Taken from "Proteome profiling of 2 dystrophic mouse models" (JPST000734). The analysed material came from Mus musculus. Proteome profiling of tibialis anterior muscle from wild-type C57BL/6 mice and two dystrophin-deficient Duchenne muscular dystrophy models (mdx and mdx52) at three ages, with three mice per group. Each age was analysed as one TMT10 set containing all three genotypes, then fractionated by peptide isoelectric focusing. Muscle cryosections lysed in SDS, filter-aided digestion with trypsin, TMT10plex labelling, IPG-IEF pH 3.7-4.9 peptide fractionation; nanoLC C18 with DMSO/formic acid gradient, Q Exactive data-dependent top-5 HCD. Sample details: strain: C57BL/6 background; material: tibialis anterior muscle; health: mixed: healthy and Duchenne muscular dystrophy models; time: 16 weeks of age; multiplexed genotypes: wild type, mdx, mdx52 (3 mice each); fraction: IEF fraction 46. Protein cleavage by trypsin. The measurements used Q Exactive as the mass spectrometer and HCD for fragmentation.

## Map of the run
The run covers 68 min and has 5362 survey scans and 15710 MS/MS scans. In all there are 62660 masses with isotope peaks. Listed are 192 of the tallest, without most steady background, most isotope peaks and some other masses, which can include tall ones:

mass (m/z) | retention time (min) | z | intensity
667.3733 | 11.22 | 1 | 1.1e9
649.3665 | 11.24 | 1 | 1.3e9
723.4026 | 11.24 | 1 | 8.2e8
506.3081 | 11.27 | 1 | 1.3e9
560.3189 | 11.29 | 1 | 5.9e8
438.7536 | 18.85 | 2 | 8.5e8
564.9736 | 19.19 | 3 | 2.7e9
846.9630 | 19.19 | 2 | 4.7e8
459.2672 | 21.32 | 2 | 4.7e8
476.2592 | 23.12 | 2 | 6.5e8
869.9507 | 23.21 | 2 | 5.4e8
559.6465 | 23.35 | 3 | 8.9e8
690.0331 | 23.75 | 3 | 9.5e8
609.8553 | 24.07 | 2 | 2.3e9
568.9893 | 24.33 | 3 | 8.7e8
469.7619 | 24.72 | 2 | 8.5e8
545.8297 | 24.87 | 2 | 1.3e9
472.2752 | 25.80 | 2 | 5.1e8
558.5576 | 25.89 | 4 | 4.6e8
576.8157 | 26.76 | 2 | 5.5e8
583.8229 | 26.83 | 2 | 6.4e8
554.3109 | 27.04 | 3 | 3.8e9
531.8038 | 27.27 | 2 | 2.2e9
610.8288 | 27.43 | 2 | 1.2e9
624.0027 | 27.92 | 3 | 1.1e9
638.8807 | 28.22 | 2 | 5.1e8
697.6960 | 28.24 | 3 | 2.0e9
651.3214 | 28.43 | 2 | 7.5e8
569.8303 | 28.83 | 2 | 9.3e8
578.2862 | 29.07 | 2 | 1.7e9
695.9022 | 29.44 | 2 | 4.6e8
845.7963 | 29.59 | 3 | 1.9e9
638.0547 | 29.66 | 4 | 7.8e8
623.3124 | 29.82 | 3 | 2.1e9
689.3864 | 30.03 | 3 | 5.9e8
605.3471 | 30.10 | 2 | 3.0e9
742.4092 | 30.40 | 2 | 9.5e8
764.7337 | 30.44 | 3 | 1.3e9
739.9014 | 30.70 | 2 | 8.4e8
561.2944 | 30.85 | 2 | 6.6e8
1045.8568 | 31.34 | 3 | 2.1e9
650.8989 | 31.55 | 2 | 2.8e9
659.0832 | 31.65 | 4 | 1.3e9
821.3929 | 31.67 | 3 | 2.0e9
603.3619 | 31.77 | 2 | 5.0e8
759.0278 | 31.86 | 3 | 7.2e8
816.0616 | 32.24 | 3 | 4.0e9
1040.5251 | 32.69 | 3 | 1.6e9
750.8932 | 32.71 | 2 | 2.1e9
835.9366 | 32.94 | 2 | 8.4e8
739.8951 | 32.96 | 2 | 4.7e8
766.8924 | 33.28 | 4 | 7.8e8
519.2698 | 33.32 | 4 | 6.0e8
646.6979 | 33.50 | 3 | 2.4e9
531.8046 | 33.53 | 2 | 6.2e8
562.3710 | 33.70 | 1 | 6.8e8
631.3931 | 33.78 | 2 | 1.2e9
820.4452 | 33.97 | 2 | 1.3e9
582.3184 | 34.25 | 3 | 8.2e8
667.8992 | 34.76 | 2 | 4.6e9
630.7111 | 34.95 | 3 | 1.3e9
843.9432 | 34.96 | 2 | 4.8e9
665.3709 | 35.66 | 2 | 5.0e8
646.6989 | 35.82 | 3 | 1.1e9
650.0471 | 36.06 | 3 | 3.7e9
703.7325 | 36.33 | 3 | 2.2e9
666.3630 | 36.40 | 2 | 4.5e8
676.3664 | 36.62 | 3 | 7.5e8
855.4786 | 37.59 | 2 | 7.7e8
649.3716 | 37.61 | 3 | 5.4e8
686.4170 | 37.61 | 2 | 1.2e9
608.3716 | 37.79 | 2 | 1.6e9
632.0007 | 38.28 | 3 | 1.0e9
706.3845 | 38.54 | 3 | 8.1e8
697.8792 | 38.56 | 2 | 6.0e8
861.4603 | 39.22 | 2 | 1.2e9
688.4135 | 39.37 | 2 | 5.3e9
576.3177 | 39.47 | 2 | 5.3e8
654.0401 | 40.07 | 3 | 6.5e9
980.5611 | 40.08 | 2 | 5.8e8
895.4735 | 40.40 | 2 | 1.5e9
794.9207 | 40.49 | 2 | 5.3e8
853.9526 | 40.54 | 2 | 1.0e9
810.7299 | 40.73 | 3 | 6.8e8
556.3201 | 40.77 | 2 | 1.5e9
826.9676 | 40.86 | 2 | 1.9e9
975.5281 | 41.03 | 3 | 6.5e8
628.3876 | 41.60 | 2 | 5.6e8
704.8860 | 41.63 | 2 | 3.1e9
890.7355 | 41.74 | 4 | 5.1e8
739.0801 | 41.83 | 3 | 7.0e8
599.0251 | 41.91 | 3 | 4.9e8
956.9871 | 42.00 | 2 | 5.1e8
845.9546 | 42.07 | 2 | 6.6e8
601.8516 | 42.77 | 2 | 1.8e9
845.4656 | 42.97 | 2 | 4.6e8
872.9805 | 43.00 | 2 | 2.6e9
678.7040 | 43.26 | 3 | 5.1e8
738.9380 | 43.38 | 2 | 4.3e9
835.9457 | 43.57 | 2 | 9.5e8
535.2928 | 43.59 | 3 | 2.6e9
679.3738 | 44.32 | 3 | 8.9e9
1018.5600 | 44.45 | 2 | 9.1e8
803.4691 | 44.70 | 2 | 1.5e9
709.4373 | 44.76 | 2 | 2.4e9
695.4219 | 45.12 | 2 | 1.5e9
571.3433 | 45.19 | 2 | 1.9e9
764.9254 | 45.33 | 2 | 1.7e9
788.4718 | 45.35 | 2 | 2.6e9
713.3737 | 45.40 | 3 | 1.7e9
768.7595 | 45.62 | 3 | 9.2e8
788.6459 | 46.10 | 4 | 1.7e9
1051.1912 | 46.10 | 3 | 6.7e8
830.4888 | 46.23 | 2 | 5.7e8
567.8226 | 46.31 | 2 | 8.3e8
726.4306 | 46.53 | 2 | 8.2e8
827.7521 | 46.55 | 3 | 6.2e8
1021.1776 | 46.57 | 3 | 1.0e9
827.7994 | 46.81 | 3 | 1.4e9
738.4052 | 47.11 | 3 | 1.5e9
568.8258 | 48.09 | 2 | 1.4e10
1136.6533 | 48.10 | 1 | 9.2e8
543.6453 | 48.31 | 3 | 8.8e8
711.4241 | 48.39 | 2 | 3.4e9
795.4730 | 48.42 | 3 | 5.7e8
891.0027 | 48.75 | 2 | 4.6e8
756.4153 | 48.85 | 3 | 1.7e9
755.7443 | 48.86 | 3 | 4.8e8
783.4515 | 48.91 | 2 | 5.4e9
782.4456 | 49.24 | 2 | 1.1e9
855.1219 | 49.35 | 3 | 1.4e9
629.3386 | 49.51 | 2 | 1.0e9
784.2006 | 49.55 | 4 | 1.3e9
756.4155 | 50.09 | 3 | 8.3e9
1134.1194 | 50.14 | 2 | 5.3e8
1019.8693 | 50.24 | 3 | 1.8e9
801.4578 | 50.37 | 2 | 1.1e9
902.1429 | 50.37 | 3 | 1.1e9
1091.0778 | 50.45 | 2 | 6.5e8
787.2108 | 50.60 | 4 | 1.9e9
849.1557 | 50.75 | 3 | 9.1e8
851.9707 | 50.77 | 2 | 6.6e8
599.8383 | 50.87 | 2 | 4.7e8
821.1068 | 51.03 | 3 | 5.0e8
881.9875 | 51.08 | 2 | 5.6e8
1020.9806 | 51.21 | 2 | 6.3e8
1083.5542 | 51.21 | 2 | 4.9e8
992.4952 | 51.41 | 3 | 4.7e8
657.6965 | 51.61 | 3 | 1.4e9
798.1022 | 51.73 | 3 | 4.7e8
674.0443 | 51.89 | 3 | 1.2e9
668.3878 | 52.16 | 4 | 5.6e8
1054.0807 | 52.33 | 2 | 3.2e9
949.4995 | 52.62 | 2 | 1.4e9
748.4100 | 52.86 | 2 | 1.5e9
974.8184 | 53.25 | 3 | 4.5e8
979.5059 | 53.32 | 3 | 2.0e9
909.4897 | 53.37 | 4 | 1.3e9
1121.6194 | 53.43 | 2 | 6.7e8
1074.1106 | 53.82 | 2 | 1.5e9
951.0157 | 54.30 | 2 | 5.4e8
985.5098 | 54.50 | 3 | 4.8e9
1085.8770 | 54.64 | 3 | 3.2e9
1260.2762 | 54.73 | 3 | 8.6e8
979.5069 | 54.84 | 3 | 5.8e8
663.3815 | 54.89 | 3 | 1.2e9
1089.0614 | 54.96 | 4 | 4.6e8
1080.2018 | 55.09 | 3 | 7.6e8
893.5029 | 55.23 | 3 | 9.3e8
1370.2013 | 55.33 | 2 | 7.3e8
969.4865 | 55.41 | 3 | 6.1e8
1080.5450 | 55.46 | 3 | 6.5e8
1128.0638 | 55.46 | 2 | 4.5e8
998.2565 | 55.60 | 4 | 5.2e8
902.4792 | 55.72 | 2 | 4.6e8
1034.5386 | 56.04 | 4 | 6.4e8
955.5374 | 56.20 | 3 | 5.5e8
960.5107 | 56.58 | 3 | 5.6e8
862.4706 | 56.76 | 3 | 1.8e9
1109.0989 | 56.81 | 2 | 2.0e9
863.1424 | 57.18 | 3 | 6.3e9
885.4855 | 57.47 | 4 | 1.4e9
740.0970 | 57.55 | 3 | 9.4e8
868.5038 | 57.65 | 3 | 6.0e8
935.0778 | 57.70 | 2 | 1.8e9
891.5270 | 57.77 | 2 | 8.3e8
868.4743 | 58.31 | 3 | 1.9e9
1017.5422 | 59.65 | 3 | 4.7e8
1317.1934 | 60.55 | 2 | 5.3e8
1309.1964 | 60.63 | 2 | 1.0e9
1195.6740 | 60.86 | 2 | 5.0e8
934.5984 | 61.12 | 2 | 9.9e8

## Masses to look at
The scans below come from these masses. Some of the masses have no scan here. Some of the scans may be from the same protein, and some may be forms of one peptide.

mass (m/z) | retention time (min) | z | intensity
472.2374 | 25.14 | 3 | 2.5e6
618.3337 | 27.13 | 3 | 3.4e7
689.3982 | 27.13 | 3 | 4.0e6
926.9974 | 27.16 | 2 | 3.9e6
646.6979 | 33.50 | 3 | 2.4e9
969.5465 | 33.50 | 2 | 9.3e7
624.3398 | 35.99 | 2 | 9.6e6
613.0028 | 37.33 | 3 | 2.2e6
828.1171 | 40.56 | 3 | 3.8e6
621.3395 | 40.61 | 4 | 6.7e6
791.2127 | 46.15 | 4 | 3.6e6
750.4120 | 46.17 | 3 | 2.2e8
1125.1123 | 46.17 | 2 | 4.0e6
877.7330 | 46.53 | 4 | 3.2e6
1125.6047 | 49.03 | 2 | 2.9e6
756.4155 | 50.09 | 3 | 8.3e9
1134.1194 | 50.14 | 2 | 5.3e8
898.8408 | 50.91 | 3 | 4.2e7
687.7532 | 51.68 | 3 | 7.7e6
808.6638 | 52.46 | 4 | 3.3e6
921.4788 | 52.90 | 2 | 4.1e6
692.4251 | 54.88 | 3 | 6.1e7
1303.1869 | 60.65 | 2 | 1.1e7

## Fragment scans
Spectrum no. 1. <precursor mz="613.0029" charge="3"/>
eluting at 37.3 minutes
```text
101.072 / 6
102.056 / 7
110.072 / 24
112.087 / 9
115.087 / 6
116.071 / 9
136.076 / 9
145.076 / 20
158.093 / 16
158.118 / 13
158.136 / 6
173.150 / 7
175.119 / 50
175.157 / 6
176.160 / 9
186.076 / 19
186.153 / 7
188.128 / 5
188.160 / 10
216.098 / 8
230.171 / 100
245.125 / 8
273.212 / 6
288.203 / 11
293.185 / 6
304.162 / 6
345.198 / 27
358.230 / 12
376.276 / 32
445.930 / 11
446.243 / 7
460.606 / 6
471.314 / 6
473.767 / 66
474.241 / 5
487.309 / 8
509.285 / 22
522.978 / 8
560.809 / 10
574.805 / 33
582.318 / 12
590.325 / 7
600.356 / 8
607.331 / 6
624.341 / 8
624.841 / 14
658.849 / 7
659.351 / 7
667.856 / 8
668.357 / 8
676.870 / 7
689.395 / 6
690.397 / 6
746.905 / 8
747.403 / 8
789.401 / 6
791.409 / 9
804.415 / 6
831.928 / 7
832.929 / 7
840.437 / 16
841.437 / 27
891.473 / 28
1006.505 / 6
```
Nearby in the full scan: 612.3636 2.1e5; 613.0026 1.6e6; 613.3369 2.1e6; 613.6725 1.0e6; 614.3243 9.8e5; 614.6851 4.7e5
Matches:
1. (+229.16)-DEK(+229.16)DAMVSQLSR - almost certain
Ion assignments:
ion	m/z
tag ion	230.171
b4^2	473.767
y1	175.119
b6^2	574.805
y8	891.473
b1	345.198
b5^2	509.285
y1-NH3	158.093
immonium R-NH3	112.087
y2-NH3	245.125
b7^2	624.341
y11^2 13C	747.403
b8^2 13C	668.357
y11^2	746.905
b8^2	667.856
b8-H2O^2 13C	659.351
y8^2	446.243
immonium E	102.056
y5	590.325
b8-H2O^2	658.849
precursor-NH3^3	607.331
immonium Q	101.072
y6	689.395
y9	1006.505
b2	474.241

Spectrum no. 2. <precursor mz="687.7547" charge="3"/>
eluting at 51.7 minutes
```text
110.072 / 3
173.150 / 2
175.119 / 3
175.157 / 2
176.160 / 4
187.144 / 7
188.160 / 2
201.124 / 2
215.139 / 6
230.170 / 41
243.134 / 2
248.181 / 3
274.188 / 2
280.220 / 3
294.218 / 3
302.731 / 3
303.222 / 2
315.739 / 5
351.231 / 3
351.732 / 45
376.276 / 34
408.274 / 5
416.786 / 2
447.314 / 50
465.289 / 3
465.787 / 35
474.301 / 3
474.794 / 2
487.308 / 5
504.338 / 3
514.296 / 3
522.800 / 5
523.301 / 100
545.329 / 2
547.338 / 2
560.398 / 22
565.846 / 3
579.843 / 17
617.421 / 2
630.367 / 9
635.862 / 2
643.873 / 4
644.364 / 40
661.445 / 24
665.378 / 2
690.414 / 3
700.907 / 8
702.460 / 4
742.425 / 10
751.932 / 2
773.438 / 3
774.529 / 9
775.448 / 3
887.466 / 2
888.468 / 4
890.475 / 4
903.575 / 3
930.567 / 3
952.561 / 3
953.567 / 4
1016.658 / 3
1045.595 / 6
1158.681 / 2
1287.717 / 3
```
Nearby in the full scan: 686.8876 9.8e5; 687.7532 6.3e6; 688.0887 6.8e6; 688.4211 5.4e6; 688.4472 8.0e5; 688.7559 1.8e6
Matches:
1. (+229.16)-K(+229.16)DIDDLELTLAK(+229.16) - almost certain
Ion assignments:
ion	m/z
b5^2	523.301
y2	447.314
b2^2	351.732
tag ion	230.170
b7^2	644.364
b4^2	465.787
y1	376.276
y4	661.445
y3	560.398
b6^2	579.843
b9-H2O^2	742.425
y5	774.529
b8^2	700.907
internal-LT-CO	187.144
b5	1045.595
internal-LT	215.139
b3^2	408.274
b2	702.460
y7	1016.658
b7	1287.717
b4	930.567
y6	903.575
b5-H2O^2	514.296
b1^2	294.218
internal-LE	243.134
b6	1158.681

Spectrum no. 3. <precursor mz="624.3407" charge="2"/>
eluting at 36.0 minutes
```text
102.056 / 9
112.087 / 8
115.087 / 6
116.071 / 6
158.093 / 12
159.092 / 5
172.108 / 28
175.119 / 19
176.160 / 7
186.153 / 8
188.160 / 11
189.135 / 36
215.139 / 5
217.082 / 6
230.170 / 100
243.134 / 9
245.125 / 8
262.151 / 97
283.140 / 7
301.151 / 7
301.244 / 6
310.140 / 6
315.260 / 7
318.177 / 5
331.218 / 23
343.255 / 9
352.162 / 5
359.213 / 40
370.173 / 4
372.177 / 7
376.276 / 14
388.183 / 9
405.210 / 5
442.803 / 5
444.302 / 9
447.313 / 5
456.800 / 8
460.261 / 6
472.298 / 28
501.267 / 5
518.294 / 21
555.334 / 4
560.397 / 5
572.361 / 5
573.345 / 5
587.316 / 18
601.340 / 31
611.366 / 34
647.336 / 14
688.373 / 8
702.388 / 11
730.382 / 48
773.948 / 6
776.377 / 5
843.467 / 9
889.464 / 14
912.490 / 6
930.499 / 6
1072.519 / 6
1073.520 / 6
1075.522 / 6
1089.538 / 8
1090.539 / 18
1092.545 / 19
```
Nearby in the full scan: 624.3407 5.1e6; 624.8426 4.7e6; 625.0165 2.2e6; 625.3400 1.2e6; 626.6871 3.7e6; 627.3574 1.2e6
Matches:
1. (+229.16)-ELEEISE(+14.02)R - more likely than not
Ion assignments:
ion	m/z
tag ion	230.170
b4	730.382
b1	359.213
b3	601.340
b2	472.298
a1	331.218
y4	518.294
y1	175.119
y5	647.336
y7	889.464
y1-NH3	158.093
a4	702.388
y3-NH3	388.183
b5	843.467
immonium E	102.056
a2	444.302
immonium R-NH3	112.087
y2-NH3	301.151
internal-LEE	372.177
b6-H2O	912.490
b6	930.499
y2	318.177
y6	776.377
y4-NH3	501.267
a3	573.345
y3	405.210

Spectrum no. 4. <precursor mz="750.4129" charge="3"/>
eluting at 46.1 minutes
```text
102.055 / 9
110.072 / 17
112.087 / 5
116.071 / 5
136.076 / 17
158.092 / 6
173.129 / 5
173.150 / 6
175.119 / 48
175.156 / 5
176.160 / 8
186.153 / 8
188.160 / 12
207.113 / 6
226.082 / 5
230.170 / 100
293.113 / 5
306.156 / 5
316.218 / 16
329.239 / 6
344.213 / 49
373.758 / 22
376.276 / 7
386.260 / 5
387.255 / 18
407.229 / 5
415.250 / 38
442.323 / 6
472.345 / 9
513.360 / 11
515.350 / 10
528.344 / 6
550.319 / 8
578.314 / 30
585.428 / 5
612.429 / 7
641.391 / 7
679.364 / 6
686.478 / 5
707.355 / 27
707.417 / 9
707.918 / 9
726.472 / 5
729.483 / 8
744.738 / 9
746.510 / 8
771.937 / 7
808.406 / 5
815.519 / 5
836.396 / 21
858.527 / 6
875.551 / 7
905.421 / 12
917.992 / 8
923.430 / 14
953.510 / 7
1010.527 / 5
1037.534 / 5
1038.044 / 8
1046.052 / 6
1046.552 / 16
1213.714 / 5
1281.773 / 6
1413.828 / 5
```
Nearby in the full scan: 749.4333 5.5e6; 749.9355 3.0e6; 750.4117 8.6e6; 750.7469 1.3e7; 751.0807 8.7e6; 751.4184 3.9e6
Matches:
1. (+229.16)-NAYEESLD(-18.01)QLETLK(+229.16)R - highly likely
Ion assignments:
ion	m/z
tag ion	230.170
b1	344.213
y1	175.119
b2	415.250
b3	578.314
b4	707.355
y4^2	373.758
b5	836.396
a2	387.255
immonium Y	136.076
a1	316.218
b6	923.430
b6-H2O	905.421
y2-NH3	515.350
immonium E	102.055
precursor-NH3^3	744.738
y10^2 13C	707.918
y10^2	707.417
y13^2	917.992
a3	550.319
y4	746.510
y4-NH3	729.483
y5	875.551
y11^2	771.937
y14^2	953.510
y5-NH3	858.527
y1-NH3	158.092
a4	679.364
internal-D(-18.01)Q	226.082
y8	1213.714
y10	1413.828
internal-YE	293.113
immonium R-NH3	112.087
a5	808.406

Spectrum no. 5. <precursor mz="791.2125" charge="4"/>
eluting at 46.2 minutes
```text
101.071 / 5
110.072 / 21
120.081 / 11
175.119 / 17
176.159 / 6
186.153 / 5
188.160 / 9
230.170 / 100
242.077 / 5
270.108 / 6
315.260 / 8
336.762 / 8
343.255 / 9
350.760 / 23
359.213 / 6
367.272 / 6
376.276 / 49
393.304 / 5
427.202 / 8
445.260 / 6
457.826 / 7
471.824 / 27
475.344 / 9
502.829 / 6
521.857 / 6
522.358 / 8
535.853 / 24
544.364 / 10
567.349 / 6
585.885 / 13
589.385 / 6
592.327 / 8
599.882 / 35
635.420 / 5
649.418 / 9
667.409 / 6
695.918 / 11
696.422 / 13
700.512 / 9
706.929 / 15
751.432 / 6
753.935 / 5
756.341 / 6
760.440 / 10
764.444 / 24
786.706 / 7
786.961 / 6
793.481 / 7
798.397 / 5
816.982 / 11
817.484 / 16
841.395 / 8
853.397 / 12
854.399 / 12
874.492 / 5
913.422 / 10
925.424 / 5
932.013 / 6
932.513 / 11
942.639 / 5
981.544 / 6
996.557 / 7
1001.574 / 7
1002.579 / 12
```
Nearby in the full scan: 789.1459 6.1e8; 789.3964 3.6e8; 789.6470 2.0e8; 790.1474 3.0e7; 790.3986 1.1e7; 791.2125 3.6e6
Matches:
1. (+229.16)-TK(+229.16)LE(+14.02)QQVDDLEGSLEQE(+14.02)K(+229.16)K(+229.16) - more likely than not
2. (+229.16)-TK(+229.16)LE(+14.02)QQVDDLEGSLE(+14.02)QEK(+229.16)K(+229.16) - less likely
Ion assignments, assuming the first:
ion	m/z
tag ion	230.170
y1	376.276
y10^2 13C	817.484
y8^2 13C	696.422
y10^2	816.982
y8^2	695.918
y12^2 13C	932.513
y9^2	760.440
precursor-H2O^4	786.706
y4^2	502.829
y7^2	667.409
y5^2	567.349
y12^2	932.013
y9-H2O^2	751.432
precursor-H2O^4 13C	786.961
y2^2	367.272
y13^2	981.544
y11^2	874.492
immonium Q	101.071

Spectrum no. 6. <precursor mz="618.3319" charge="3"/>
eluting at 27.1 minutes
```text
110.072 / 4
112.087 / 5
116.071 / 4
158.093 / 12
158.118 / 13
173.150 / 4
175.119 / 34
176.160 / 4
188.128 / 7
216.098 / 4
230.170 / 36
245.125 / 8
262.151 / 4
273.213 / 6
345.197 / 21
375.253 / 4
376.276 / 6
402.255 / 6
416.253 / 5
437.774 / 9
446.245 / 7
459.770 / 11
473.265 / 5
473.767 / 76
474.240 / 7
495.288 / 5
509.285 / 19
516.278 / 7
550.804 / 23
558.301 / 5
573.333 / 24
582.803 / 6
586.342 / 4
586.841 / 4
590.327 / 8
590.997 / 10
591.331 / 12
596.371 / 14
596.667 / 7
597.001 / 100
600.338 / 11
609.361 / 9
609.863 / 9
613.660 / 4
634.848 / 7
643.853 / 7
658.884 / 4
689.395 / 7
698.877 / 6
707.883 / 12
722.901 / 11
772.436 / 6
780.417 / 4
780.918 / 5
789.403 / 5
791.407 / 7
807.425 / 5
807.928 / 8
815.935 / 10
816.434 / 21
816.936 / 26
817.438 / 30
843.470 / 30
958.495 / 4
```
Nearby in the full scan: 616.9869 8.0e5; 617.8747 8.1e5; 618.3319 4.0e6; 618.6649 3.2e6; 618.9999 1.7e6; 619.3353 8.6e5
Against scan 1, this peptide measures about 15.99 Da heavier. Shared peaks include that scan's b1, b2, b4^2, b5^2, y1, y5 and y6. Moved by the same mass, divided by the ion's charge: that scan's b6^2 to 582.803.
Matches:
1. (+229.16)-DEK(+229.16)DAM(+15.99)VSQLSR - almost certain
Ion assignments:
ion	m/z
precursor-CH4SO^3	597.001
b4^2	473.767
tag ion	230.170
y1	175.119
y8-CH4SO	843.470
b1	345.197
b5^2	509.285
y1-NH3	158.093
y2-NH3	245.125
y5	590.327
y6	689.395
b2	474.240
a2	446.245
y7-CH4SO	772.436
b6^2	582.803
immonium R-NH3	112.087
b3^2	416.253
y2	262.151
y9-CH4SO	958.495

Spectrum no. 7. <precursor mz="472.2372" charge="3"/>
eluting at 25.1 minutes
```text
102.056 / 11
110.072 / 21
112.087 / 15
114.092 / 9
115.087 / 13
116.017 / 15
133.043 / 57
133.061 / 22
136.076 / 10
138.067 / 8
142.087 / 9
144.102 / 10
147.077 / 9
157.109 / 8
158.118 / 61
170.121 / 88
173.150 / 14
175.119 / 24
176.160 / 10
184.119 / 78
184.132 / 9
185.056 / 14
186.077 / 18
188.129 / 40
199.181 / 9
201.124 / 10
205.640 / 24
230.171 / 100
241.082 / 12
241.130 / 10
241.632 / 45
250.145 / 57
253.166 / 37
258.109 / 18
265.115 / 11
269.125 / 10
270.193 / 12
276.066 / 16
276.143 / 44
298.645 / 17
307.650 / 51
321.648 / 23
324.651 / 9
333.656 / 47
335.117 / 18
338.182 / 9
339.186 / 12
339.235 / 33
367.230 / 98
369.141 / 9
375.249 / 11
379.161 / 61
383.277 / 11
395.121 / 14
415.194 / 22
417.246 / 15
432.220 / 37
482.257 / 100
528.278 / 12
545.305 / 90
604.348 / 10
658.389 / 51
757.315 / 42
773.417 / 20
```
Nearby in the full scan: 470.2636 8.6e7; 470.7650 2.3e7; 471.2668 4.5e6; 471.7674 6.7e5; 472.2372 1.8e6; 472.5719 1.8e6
Matches:
1. (+229.16)-HDC(+57.02)DLLREQ - almost certain
Ion assignments:
ion	m/z
tag ion	230.171
b2	482.257
b1	367.230
y4	545.305
b1^2	184.119
b4^2	379.161
immonium C(cam)	133.043
y5	658.389
b2^2	241.632
b4	757.315
y3	432.220
a1	339.235
b3^2	321.648
y3-NH3	415.194
immonium H	110.072
y6	773.417
y2-H2O	258.109
internal-DC(+57.02)	276.066
immonium R-NH3	112.087
y4-NH3	528.278
internal-LR	270.193
immonium E	102.056
internal-LLR	383.277
y1	147.077

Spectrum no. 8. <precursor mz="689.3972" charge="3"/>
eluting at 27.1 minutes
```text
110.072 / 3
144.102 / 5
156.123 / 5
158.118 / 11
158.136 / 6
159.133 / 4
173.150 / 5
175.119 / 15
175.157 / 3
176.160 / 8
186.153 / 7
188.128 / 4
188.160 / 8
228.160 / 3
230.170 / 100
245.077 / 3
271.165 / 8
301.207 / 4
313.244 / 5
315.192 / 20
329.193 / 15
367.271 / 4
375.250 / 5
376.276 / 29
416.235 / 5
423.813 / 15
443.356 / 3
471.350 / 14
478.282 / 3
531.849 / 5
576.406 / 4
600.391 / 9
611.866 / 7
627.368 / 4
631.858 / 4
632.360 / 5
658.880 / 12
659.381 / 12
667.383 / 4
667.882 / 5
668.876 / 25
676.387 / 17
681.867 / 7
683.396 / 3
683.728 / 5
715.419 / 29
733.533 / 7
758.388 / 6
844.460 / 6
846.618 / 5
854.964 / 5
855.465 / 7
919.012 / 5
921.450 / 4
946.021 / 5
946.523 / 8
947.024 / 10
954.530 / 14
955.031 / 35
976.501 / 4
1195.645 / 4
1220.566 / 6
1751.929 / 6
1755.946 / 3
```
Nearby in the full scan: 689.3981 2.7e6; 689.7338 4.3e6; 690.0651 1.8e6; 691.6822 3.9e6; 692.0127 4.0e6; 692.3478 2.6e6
Matches:
1. K(+229.16)LEDEC(+57.02)SELK(+229.16)K(+229.16) - almost certain
Ion assignments:
ion	m/z
tag ion	230.170
y1	376.276
b4	715.419
y7^2	676.387
y3^2	423.813
b2	471.350
b3	600.391
y10^2 13C	855.465
y6^2	611.866
y2	733.533
b5	844.460
b8	1220.566
y5^2	531.849
y3	846.618
precursor-NH3^3	683.728
y7-H2O^2 13C	667.882
y10^2	854.964
y2^2	367.271
y7-H2O^2	667.383
a2	443.356
precursor-H2O^3	683.396

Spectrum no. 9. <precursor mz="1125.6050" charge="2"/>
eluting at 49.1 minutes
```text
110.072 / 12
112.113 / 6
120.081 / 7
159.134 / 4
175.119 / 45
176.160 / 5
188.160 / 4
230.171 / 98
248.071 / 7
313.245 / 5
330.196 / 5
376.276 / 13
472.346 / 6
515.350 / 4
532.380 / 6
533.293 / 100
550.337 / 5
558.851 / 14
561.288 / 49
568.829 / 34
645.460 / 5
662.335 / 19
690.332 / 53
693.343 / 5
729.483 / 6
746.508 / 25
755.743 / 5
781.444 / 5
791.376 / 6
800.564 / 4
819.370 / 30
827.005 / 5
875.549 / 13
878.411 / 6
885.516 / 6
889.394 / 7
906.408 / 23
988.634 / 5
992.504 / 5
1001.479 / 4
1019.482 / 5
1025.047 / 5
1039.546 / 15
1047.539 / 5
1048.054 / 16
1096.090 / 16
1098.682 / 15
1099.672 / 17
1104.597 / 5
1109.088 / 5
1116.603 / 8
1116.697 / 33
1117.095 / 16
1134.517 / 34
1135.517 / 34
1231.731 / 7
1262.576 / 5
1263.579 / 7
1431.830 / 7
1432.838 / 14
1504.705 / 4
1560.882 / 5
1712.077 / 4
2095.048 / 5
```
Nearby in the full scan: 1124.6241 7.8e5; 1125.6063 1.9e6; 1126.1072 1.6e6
Against scan 4, this peptide measures about 0.98 Da heavier. Shared peaks include that scan's y1, y4 and y5.
Matches:
1. (+229.16)-N(-17.03)AYEESLDQLETLK(+229.16)R - more likely than not
Ion assignments:
ion	m/z
a3	533.293
tag ion	230.171
b4	690.332
b3	561.288
y1	175.119
b8 13C	1135.517
b8	1134.517
y7	1116.697
b5	819.370
y4	746.508
b6	906.408
a4	662.335
y7-NH3	1099.672
precursor-NH3^2	1117.095
y7-H2O	1098.682
y7^2	558.851
y5	875.549
precursor-H2O^2	1116.603
b9 13C	1263.579
y8	1231.731
y10	1431.830
a5	791.376
y4-NH3	729.483
y2	532.380
a6	878.411
y3	645.460
b9	1262.576
y6	988.634
y11	1560.882
b7	1019.482
y7-NH3^2	550.337
y2-NH3	515.350
b11	1504.705
b7-H2O	1001.479

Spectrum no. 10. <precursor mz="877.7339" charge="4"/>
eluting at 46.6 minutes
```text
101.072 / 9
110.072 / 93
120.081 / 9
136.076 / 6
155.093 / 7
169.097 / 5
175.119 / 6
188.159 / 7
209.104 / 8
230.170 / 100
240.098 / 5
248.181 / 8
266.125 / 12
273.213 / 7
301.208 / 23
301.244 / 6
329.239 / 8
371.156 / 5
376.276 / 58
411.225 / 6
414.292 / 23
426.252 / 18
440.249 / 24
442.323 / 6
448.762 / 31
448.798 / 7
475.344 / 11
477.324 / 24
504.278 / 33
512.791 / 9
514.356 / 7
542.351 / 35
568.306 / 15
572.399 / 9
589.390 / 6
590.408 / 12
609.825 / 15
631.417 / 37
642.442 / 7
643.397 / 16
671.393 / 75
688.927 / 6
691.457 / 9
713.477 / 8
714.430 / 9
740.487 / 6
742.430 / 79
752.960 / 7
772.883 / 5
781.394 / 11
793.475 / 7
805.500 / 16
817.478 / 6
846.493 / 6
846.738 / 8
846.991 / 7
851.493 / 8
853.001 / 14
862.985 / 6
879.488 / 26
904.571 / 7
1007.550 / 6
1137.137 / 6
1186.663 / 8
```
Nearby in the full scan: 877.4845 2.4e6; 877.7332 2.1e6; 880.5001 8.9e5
Matches:
1. (+229.16)-ALQEAHQQT(-18.01)LDDLQAEEDK(+229.16)VNTLTK(+229.16) - about even
2. (+229.16)-ALQEAHQQTLD(-18.01)DLQAEEDK(+229.16)VNTLTK(+229.16) - less likely
3. (+229.16)-ALQEAHQQTLDD(-18.01)LQAEEDK(+229.16)VNTLTK(+229.16) - less likely
Ion assignments, assuming the first:
ion	m/z
tag ion	230.170
immonium H	110.072
b5	742.430
b4	671.393
y1	376.276
y7^2	631.417
b3	542.351
b7^2	504.278
b6	879.488
y2	477.324
b6^2	440.249
b1	301.208
b2	414.292
y5	805.500
a4	643.397
b8^2	568.306
b9^2	609.825
y3	590.408
internal-HQ	266.125
b12^2	781.394
y3-H2O	572.399
immonium Q	101.072
a5	714.430
y4	691.457
internal-AH	209.104
a6	851.493
a1	273.213
y6	904.571
a3	514.356
b7	1007.550
y8^2	688.927
b12-NH3^2	772.883

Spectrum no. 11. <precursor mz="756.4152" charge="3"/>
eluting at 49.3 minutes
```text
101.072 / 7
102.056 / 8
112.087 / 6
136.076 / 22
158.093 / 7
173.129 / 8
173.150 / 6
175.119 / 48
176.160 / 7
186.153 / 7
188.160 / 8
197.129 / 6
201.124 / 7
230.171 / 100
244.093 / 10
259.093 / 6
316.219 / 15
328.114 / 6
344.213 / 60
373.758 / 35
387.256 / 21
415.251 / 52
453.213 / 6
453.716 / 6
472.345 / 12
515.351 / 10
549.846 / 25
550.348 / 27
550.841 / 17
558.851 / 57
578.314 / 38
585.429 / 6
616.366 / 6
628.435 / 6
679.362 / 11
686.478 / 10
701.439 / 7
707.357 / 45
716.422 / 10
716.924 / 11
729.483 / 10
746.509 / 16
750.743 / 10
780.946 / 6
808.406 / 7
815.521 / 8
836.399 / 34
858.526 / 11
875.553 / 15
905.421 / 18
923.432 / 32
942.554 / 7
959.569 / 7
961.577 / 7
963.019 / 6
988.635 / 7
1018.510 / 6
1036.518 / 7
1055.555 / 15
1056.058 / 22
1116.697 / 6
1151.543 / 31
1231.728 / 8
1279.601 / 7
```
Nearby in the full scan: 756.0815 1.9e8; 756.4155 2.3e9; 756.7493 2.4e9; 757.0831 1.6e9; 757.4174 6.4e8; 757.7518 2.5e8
Compared with scan 4, this peptide measures about 18.01 Da heavier. Shared peaks include that scan's b3, b4, b5, b6, y1, y4, y4^2 and y5. Moved by the same mass, divided by the ion's charge: that scan's y8 to 1231.728, y10^2 to 716.422, y11^2 to 780.946.
Matches:
1. (+229.16)-NAYEESLDQLETLK(+229.16)R - almost certain
Ion assignments:
ion	m/z
tag ion	230.171
b1	344.213
y7^2	558.851
b2	415.251
y1	175.119
b4	707.357
b3	578.314
y4^2	373.758
b5	836.399
b6	923.432
b8	1151.543
y7-H2O^2 13C	550.348
y7-H2O^2	549.846
immonium Y	136.076
a2	387.256
b6-H2O	905.421
y4	746.509
y5	875.553
a1	316.219
y10^2 13C	716.924
a4	679.362
y5-NH3	858.526
y4-NH3	729.483
y2-NH3	515.351
internal-DQ	244.093
precursor-NH3^3	750.743
y10^2	716.422
immonium E	102.056
y8	1231.728
internal-SL-CO	173.129
y6	988.635
immonium Q	101.072
internal-SL	201.124
b7	1036.518
a5	808.406
y1-NH3	158.093
b9	1279.601
internal-ETLK(+229.16)	701.439
y3-NH3	628.435
y7	1116.697
y11^2	780.946
b7-H2O	1018.510
internal-EE	259.093
immonium R-NH3	112.087
y8^2	616.366

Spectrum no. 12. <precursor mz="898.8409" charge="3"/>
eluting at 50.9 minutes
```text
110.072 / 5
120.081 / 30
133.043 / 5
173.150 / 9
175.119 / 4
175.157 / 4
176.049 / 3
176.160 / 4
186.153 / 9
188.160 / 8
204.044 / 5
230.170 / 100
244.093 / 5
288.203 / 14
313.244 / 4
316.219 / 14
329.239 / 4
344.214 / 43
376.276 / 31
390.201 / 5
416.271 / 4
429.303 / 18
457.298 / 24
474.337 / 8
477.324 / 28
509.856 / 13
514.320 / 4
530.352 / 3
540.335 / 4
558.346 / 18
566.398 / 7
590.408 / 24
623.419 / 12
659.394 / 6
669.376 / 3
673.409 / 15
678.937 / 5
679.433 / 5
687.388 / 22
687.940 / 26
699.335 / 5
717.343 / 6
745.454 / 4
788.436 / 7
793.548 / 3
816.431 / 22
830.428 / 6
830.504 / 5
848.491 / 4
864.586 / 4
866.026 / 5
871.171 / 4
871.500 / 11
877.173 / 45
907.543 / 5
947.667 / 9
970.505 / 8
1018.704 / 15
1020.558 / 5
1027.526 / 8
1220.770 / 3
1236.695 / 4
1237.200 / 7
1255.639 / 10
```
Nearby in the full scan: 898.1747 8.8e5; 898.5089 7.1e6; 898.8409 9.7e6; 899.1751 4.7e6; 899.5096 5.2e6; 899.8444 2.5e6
Matches:
1. (+229.16)-NLTEEM(+15.99)AGLDENIAK(+229.16)LTK(+229.16) at M+1 - almost certain
Ion assignments:
ion	m/z
tag ion	230.170
precursor-CH4SO^3	877.173
b1	344.214
y1	376.276
y2	477.324
y8^2	687.940
y3	590.408
b2	457.298
b5	816.431
b4	687.388
b3	558.346
a2	429.303
y5	1018.704
a1	316.219
y5^2	509.856
y7^2	623.419
b10-CH4SO	1255.639
y4	947.667
b8-CH4SO	1027.526
b7-CH4SO	970.505
y4^2	474.337
a5	788.436
y6^2	566.398
a4	659.394
internal-EN	244.093
y8-NH3^2	679.433
y11^2	830.504
y8-H2O^2	678.937
y12^2	866.026
b3-H2O	540.335
y9^2	745.454
b4-H2O	669.376
a3	530.352

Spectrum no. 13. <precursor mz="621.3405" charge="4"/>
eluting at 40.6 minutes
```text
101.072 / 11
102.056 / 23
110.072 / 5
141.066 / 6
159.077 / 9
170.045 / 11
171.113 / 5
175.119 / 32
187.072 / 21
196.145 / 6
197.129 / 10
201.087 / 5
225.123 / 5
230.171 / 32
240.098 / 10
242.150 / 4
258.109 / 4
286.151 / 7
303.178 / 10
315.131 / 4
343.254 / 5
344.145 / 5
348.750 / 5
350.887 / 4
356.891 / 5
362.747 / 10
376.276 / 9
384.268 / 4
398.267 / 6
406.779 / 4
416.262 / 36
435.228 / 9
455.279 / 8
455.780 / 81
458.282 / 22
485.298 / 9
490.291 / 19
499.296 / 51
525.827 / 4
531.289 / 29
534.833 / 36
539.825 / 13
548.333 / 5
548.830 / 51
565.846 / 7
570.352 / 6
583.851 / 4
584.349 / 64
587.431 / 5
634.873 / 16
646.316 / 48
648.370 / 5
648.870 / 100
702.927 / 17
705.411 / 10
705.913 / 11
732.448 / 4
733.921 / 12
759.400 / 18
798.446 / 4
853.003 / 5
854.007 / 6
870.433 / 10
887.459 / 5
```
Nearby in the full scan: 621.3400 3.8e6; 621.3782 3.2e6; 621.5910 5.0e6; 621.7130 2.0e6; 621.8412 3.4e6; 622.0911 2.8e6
Matches:
1. (+229.16)-K(+229.16)HADSVAELGEQIDN(+0.98)LQR - almost certain
Ion assignments:
ion	m/z
b8^2	648.870
b4^2	455.780
b7^2	584.349
b6^2	548.830
b5^2	499.296
y5	646.316
y3	416.262
tag ion	230.171
y1	175.119
y4	531.289
immonium E	102.056
internal-AD	187.072
b5-H2O^2	490.291
y6	759.400
b6-H2O^2	539.825
b10^2	733.921
immonium Q	101.072
b9^2 13C	705.913
internal-EQ-H2O	240.098
b9^2	705.411
b2^2	362.747
y2	303.178
y7-NH3	870.433
y7-H2O^2	435.228
internal-AD-CO	159.077
y2-NH3	286.151
b3^2	398.267
b1	587.431
internal-IDN(+0.98)	344.145
internal-VA	171.113
y7	887.459
immonium H	110.072
internal-AE	201.087
internal-GEQ	315.131
b11^2	798.446
internal-QI	242.150
internal-EQ	258.109

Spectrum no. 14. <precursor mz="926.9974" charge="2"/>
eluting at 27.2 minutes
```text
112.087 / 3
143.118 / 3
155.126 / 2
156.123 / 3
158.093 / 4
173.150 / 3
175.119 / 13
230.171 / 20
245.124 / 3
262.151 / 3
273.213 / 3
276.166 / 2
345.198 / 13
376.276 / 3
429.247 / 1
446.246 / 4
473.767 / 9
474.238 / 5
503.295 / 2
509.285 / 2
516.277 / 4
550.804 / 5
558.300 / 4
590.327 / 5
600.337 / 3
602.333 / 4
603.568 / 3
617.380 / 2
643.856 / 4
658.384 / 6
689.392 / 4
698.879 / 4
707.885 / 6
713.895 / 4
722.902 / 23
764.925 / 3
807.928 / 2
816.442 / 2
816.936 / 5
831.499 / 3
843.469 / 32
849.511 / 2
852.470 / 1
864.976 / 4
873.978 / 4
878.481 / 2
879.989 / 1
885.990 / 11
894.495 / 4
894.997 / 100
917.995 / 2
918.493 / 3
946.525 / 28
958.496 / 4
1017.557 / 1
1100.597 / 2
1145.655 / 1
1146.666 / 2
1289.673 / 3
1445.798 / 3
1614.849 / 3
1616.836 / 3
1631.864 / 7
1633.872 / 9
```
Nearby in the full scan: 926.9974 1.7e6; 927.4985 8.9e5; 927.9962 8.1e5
The same neutral mass as scan 6, at another charge and at about the same time. Shared peaks include scan 6's b1, b2, y1, y2, y5 and y6.
Matches:
1. (+229.16)-DEK(+229.16)DAM(+15.99)VSQLSR - almost certain
Ion assignments:
ion	m/z
precursor-CH4SO^2	894.997
y8-CH4SO	843.469
b4	946.525
tag ion	230.171
y1	175.119
b1	345.198
y5	590.327
b2	474.238
a2	446.246
y9-CH4SO	958.496
y6	689.392
y1-NH3	158.093
internal-EK(+229.16)D	602.333
precursor-H2O^2 13C	918.493
y2	262.151
b3	831.499
y2-NH3	245.124
immonium R-NH3	112.087
precursor-H2O^2	917.995
b6-CH4SO	1100.597
y4	503.295
b5	1017.557

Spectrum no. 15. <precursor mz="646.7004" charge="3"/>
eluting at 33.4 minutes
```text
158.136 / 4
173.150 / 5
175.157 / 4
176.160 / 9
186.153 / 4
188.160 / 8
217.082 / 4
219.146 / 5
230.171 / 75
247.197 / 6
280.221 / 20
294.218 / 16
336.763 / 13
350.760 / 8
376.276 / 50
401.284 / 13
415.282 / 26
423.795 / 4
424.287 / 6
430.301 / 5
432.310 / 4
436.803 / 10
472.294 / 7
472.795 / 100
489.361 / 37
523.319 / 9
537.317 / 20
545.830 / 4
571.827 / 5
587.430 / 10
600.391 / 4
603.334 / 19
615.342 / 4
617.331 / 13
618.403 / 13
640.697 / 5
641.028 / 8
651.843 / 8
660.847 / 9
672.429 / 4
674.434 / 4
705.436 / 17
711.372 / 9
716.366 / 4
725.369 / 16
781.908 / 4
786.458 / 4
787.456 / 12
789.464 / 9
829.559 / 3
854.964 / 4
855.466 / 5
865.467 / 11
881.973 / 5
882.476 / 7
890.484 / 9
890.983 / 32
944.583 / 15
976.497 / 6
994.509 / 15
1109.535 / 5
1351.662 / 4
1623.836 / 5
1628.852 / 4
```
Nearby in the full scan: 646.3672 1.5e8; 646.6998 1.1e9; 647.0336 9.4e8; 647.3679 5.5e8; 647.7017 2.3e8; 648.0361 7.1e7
Matches:
1. (+229.16)-K(+229.16)LEDEC(+57.02)SELK(+229.16) - almost certain
Ion assignments:
ion	m/z
b4^2	472.795
tag ion	230.171
y1	376.276
y2	489.361
b3^2	415.282
b5^2	537.317
y4	705.436
b1^2	294.218
b8^2	725.369
y6	994.509
b4	944.583
y3	618.403
b6^2	617.331
y5	865.467
b1	587.430
b7^2	660.847
precursor-NH3^3	641.028
b2^2	350.760
b7-H2O^2	651.843
y6-H2O	976.497
y7	1109.535
precursor-H2O^3	640.697
y9	1351.662
b9^2	781.908
b8-H2O^2	716.366
y3-H2O	600.391
internal-SE	217.082
b3	829.559

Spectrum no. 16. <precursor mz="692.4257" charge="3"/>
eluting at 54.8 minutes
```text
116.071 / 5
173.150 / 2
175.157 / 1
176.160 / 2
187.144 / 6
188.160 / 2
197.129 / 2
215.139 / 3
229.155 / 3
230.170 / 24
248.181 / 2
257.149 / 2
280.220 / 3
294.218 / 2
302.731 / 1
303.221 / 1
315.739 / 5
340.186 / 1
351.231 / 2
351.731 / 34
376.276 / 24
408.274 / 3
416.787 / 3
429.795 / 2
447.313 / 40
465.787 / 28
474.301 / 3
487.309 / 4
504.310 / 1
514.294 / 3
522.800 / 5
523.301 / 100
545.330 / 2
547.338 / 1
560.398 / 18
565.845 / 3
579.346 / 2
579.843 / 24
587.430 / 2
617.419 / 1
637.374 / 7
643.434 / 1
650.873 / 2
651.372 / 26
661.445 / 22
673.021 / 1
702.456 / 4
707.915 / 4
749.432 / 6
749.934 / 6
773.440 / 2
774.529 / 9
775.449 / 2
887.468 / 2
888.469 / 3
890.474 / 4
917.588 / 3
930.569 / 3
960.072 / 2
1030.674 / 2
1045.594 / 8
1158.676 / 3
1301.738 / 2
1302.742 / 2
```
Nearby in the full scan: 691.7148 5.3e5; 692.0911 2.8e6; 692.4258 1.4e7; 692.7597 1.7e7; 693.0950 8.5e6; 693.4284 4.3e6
Against scan 2, this peptide measures about 14.01 Da heavier. Shared peaks include scan 2's b5^2, b6, b6^2, y1, y2, y3, y4 and y5. Shifted by that mass, divided by the ion's charge: that scan's b7 to 1301.738, b7^2 to 651.372, b8^2 to 707.915, y6 to 917.588, y7 to 1030.674.
Matches:
1. (+229.16)-K(+229.16)DIDDLE(+14.02)LTLAK(+229.16) - highly likely
Ion assignments:
ion	m/z
b5^2	523.301
y2	447.313
b2^2	351.731
b4^2	465.787
b7^2	651.372
b6^2	579.843
y1	376.276
tag ion	230.170
y4	661.445
y3	560.398
y5	774.529
b5	1045.594
b9-H2O^2 13C	749.934
b9-H2O^2	749.432
internal-LT-CO	187.144
b8^2	707.915
b2	702.456
b6	1158.676
b5-H2O^2	514.294
y6	917.588
b4	930.569
internal-LE(+14.02)-CO	229.155
b3^2	408.274
internal-LT	215.139
y7	1030.674
internal-LT-H2O	197.129
b1^2	294.218
b7 13C	1302.742
b1	587.430
internal-LE(+14.02)	257.149
b7	1301.738
y4-H2O	643.434

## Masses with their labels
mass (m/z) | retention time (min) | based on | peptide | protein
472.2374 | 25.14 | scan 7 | (+229.16)-HDC(+57.02)DLLREQ | Myh4 (or a close relative)
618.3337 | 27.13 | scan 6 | (+229.16)-DEK(+229.16)DAM(+15.99)VSQLSR | Myh4
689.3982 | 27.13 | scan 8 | K(+229.16)LEDEC(+57.02)SELK(+229.16)K(+229.16) | Myh4 (or a close relative)
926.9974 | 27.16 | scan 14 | (+229.16)-DEK(+229.16)DAM(+15.99)VSQLSR | Myh4
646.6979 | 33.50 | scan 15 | (+229.16)-K(+229.16)LEDEC(+57.02)SELK(+229.16) | Myh4 (or a close relative)
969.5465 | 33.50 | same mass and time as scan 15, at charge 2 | (+229.16)-K(+229.16)LEDEC(+57.02)SELK(+229.16) | Myh4 (or a close relative)
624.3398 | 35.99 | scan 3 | (+229.16)-ELEEISE(+14.02)R (uncertain) | Myh4 (or a close relative), if the peptide is right
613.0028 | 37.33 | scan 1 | (+229.16)-DEK(+229.16)DAMVSQLSR | Myh4
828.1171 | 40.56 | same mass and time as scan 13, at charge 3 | (+229.16)-K(+229.16)HADSVAELGEQIDN(+0.98)LQR | Myh4 (or a close relative)
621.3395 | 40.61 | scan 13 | (+229.16)-K(+229.16)HADSVAELGEQIDN(+0.98)LQR | Myh4 (or a close relative)
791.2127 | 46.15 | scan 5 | (+229.16)-TK(+229.16)LE(+14.02)QQVDDLEGSLEQE(+14.02)K(+229.16)K(+229.16) (uncertain) | Myh4 (or a close relative), if the peptide is right
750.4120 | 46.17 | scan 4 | (+229.16)-NAYEESLD(-18.01)QLETLK(+229.16)R | Myh4 (or a close relative)
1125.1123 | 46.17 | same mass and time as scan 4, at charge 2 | (+229.16)-NAYEESLD(-18.01)QLETLK(+229.16)R | Myh4 (or a close relative)
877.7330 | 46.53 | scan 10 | (+229.16)-ALQEAHQQT(-18.01)LDDLQAEEDK(+229.16)VNTLTK(+229.16) (site uncertain) | Myh4 (or a close relative)
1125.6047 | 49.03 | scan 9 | (+229.16)-N(-17.03)AYEESLDQLETLK(+229.16)R (uncertain) | Myh4 (or a close relative), if the peptide is right
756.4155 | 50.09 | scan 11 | (+229.16)-NAYEESLDQLETLK(+229.16)R | Myh4 (or a close relative)
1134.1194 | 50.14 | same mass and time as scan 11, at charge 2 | (+229.16)-NAYEESLDQLETLK(+229.16)R | Myh4 (or a close relative)
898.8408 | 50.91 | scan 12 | (+229.16)-NLTEEM(+15.99)AGLDENIAK(+229.16)LTK(+229.16) at M+1 | Myh4 (or a close relative)
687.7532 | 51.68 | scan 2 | (+229.16)-K(+229.16)DIDDLELTLAK(+229.16) | Myh4 (or a close relative)
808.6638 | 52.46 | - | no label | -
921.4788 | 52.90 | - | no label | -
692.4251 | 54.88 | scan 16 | (+229.16)-K(+229.16)DIDDLE(+14.02)LTLAK(+229.16) | Myh4 (or a close relative)
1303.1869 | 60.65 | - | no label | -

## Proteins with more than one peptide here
- Scans 1, 2, 4, 6, 7, 8, 10, 11, 12, 13, 14, 15 and 16: 9 peptides of Myosin-4 (Myh4, Q5SX39). These scans cover residues 946-967, 981-998, 1002-1026, 1199-1216, 1296-1307, 1342-1350 and 1490-1504 of its 1939 residues. 8 of the peptides could also come from a close relative. Scans 3, 5 and 9 may belong here too.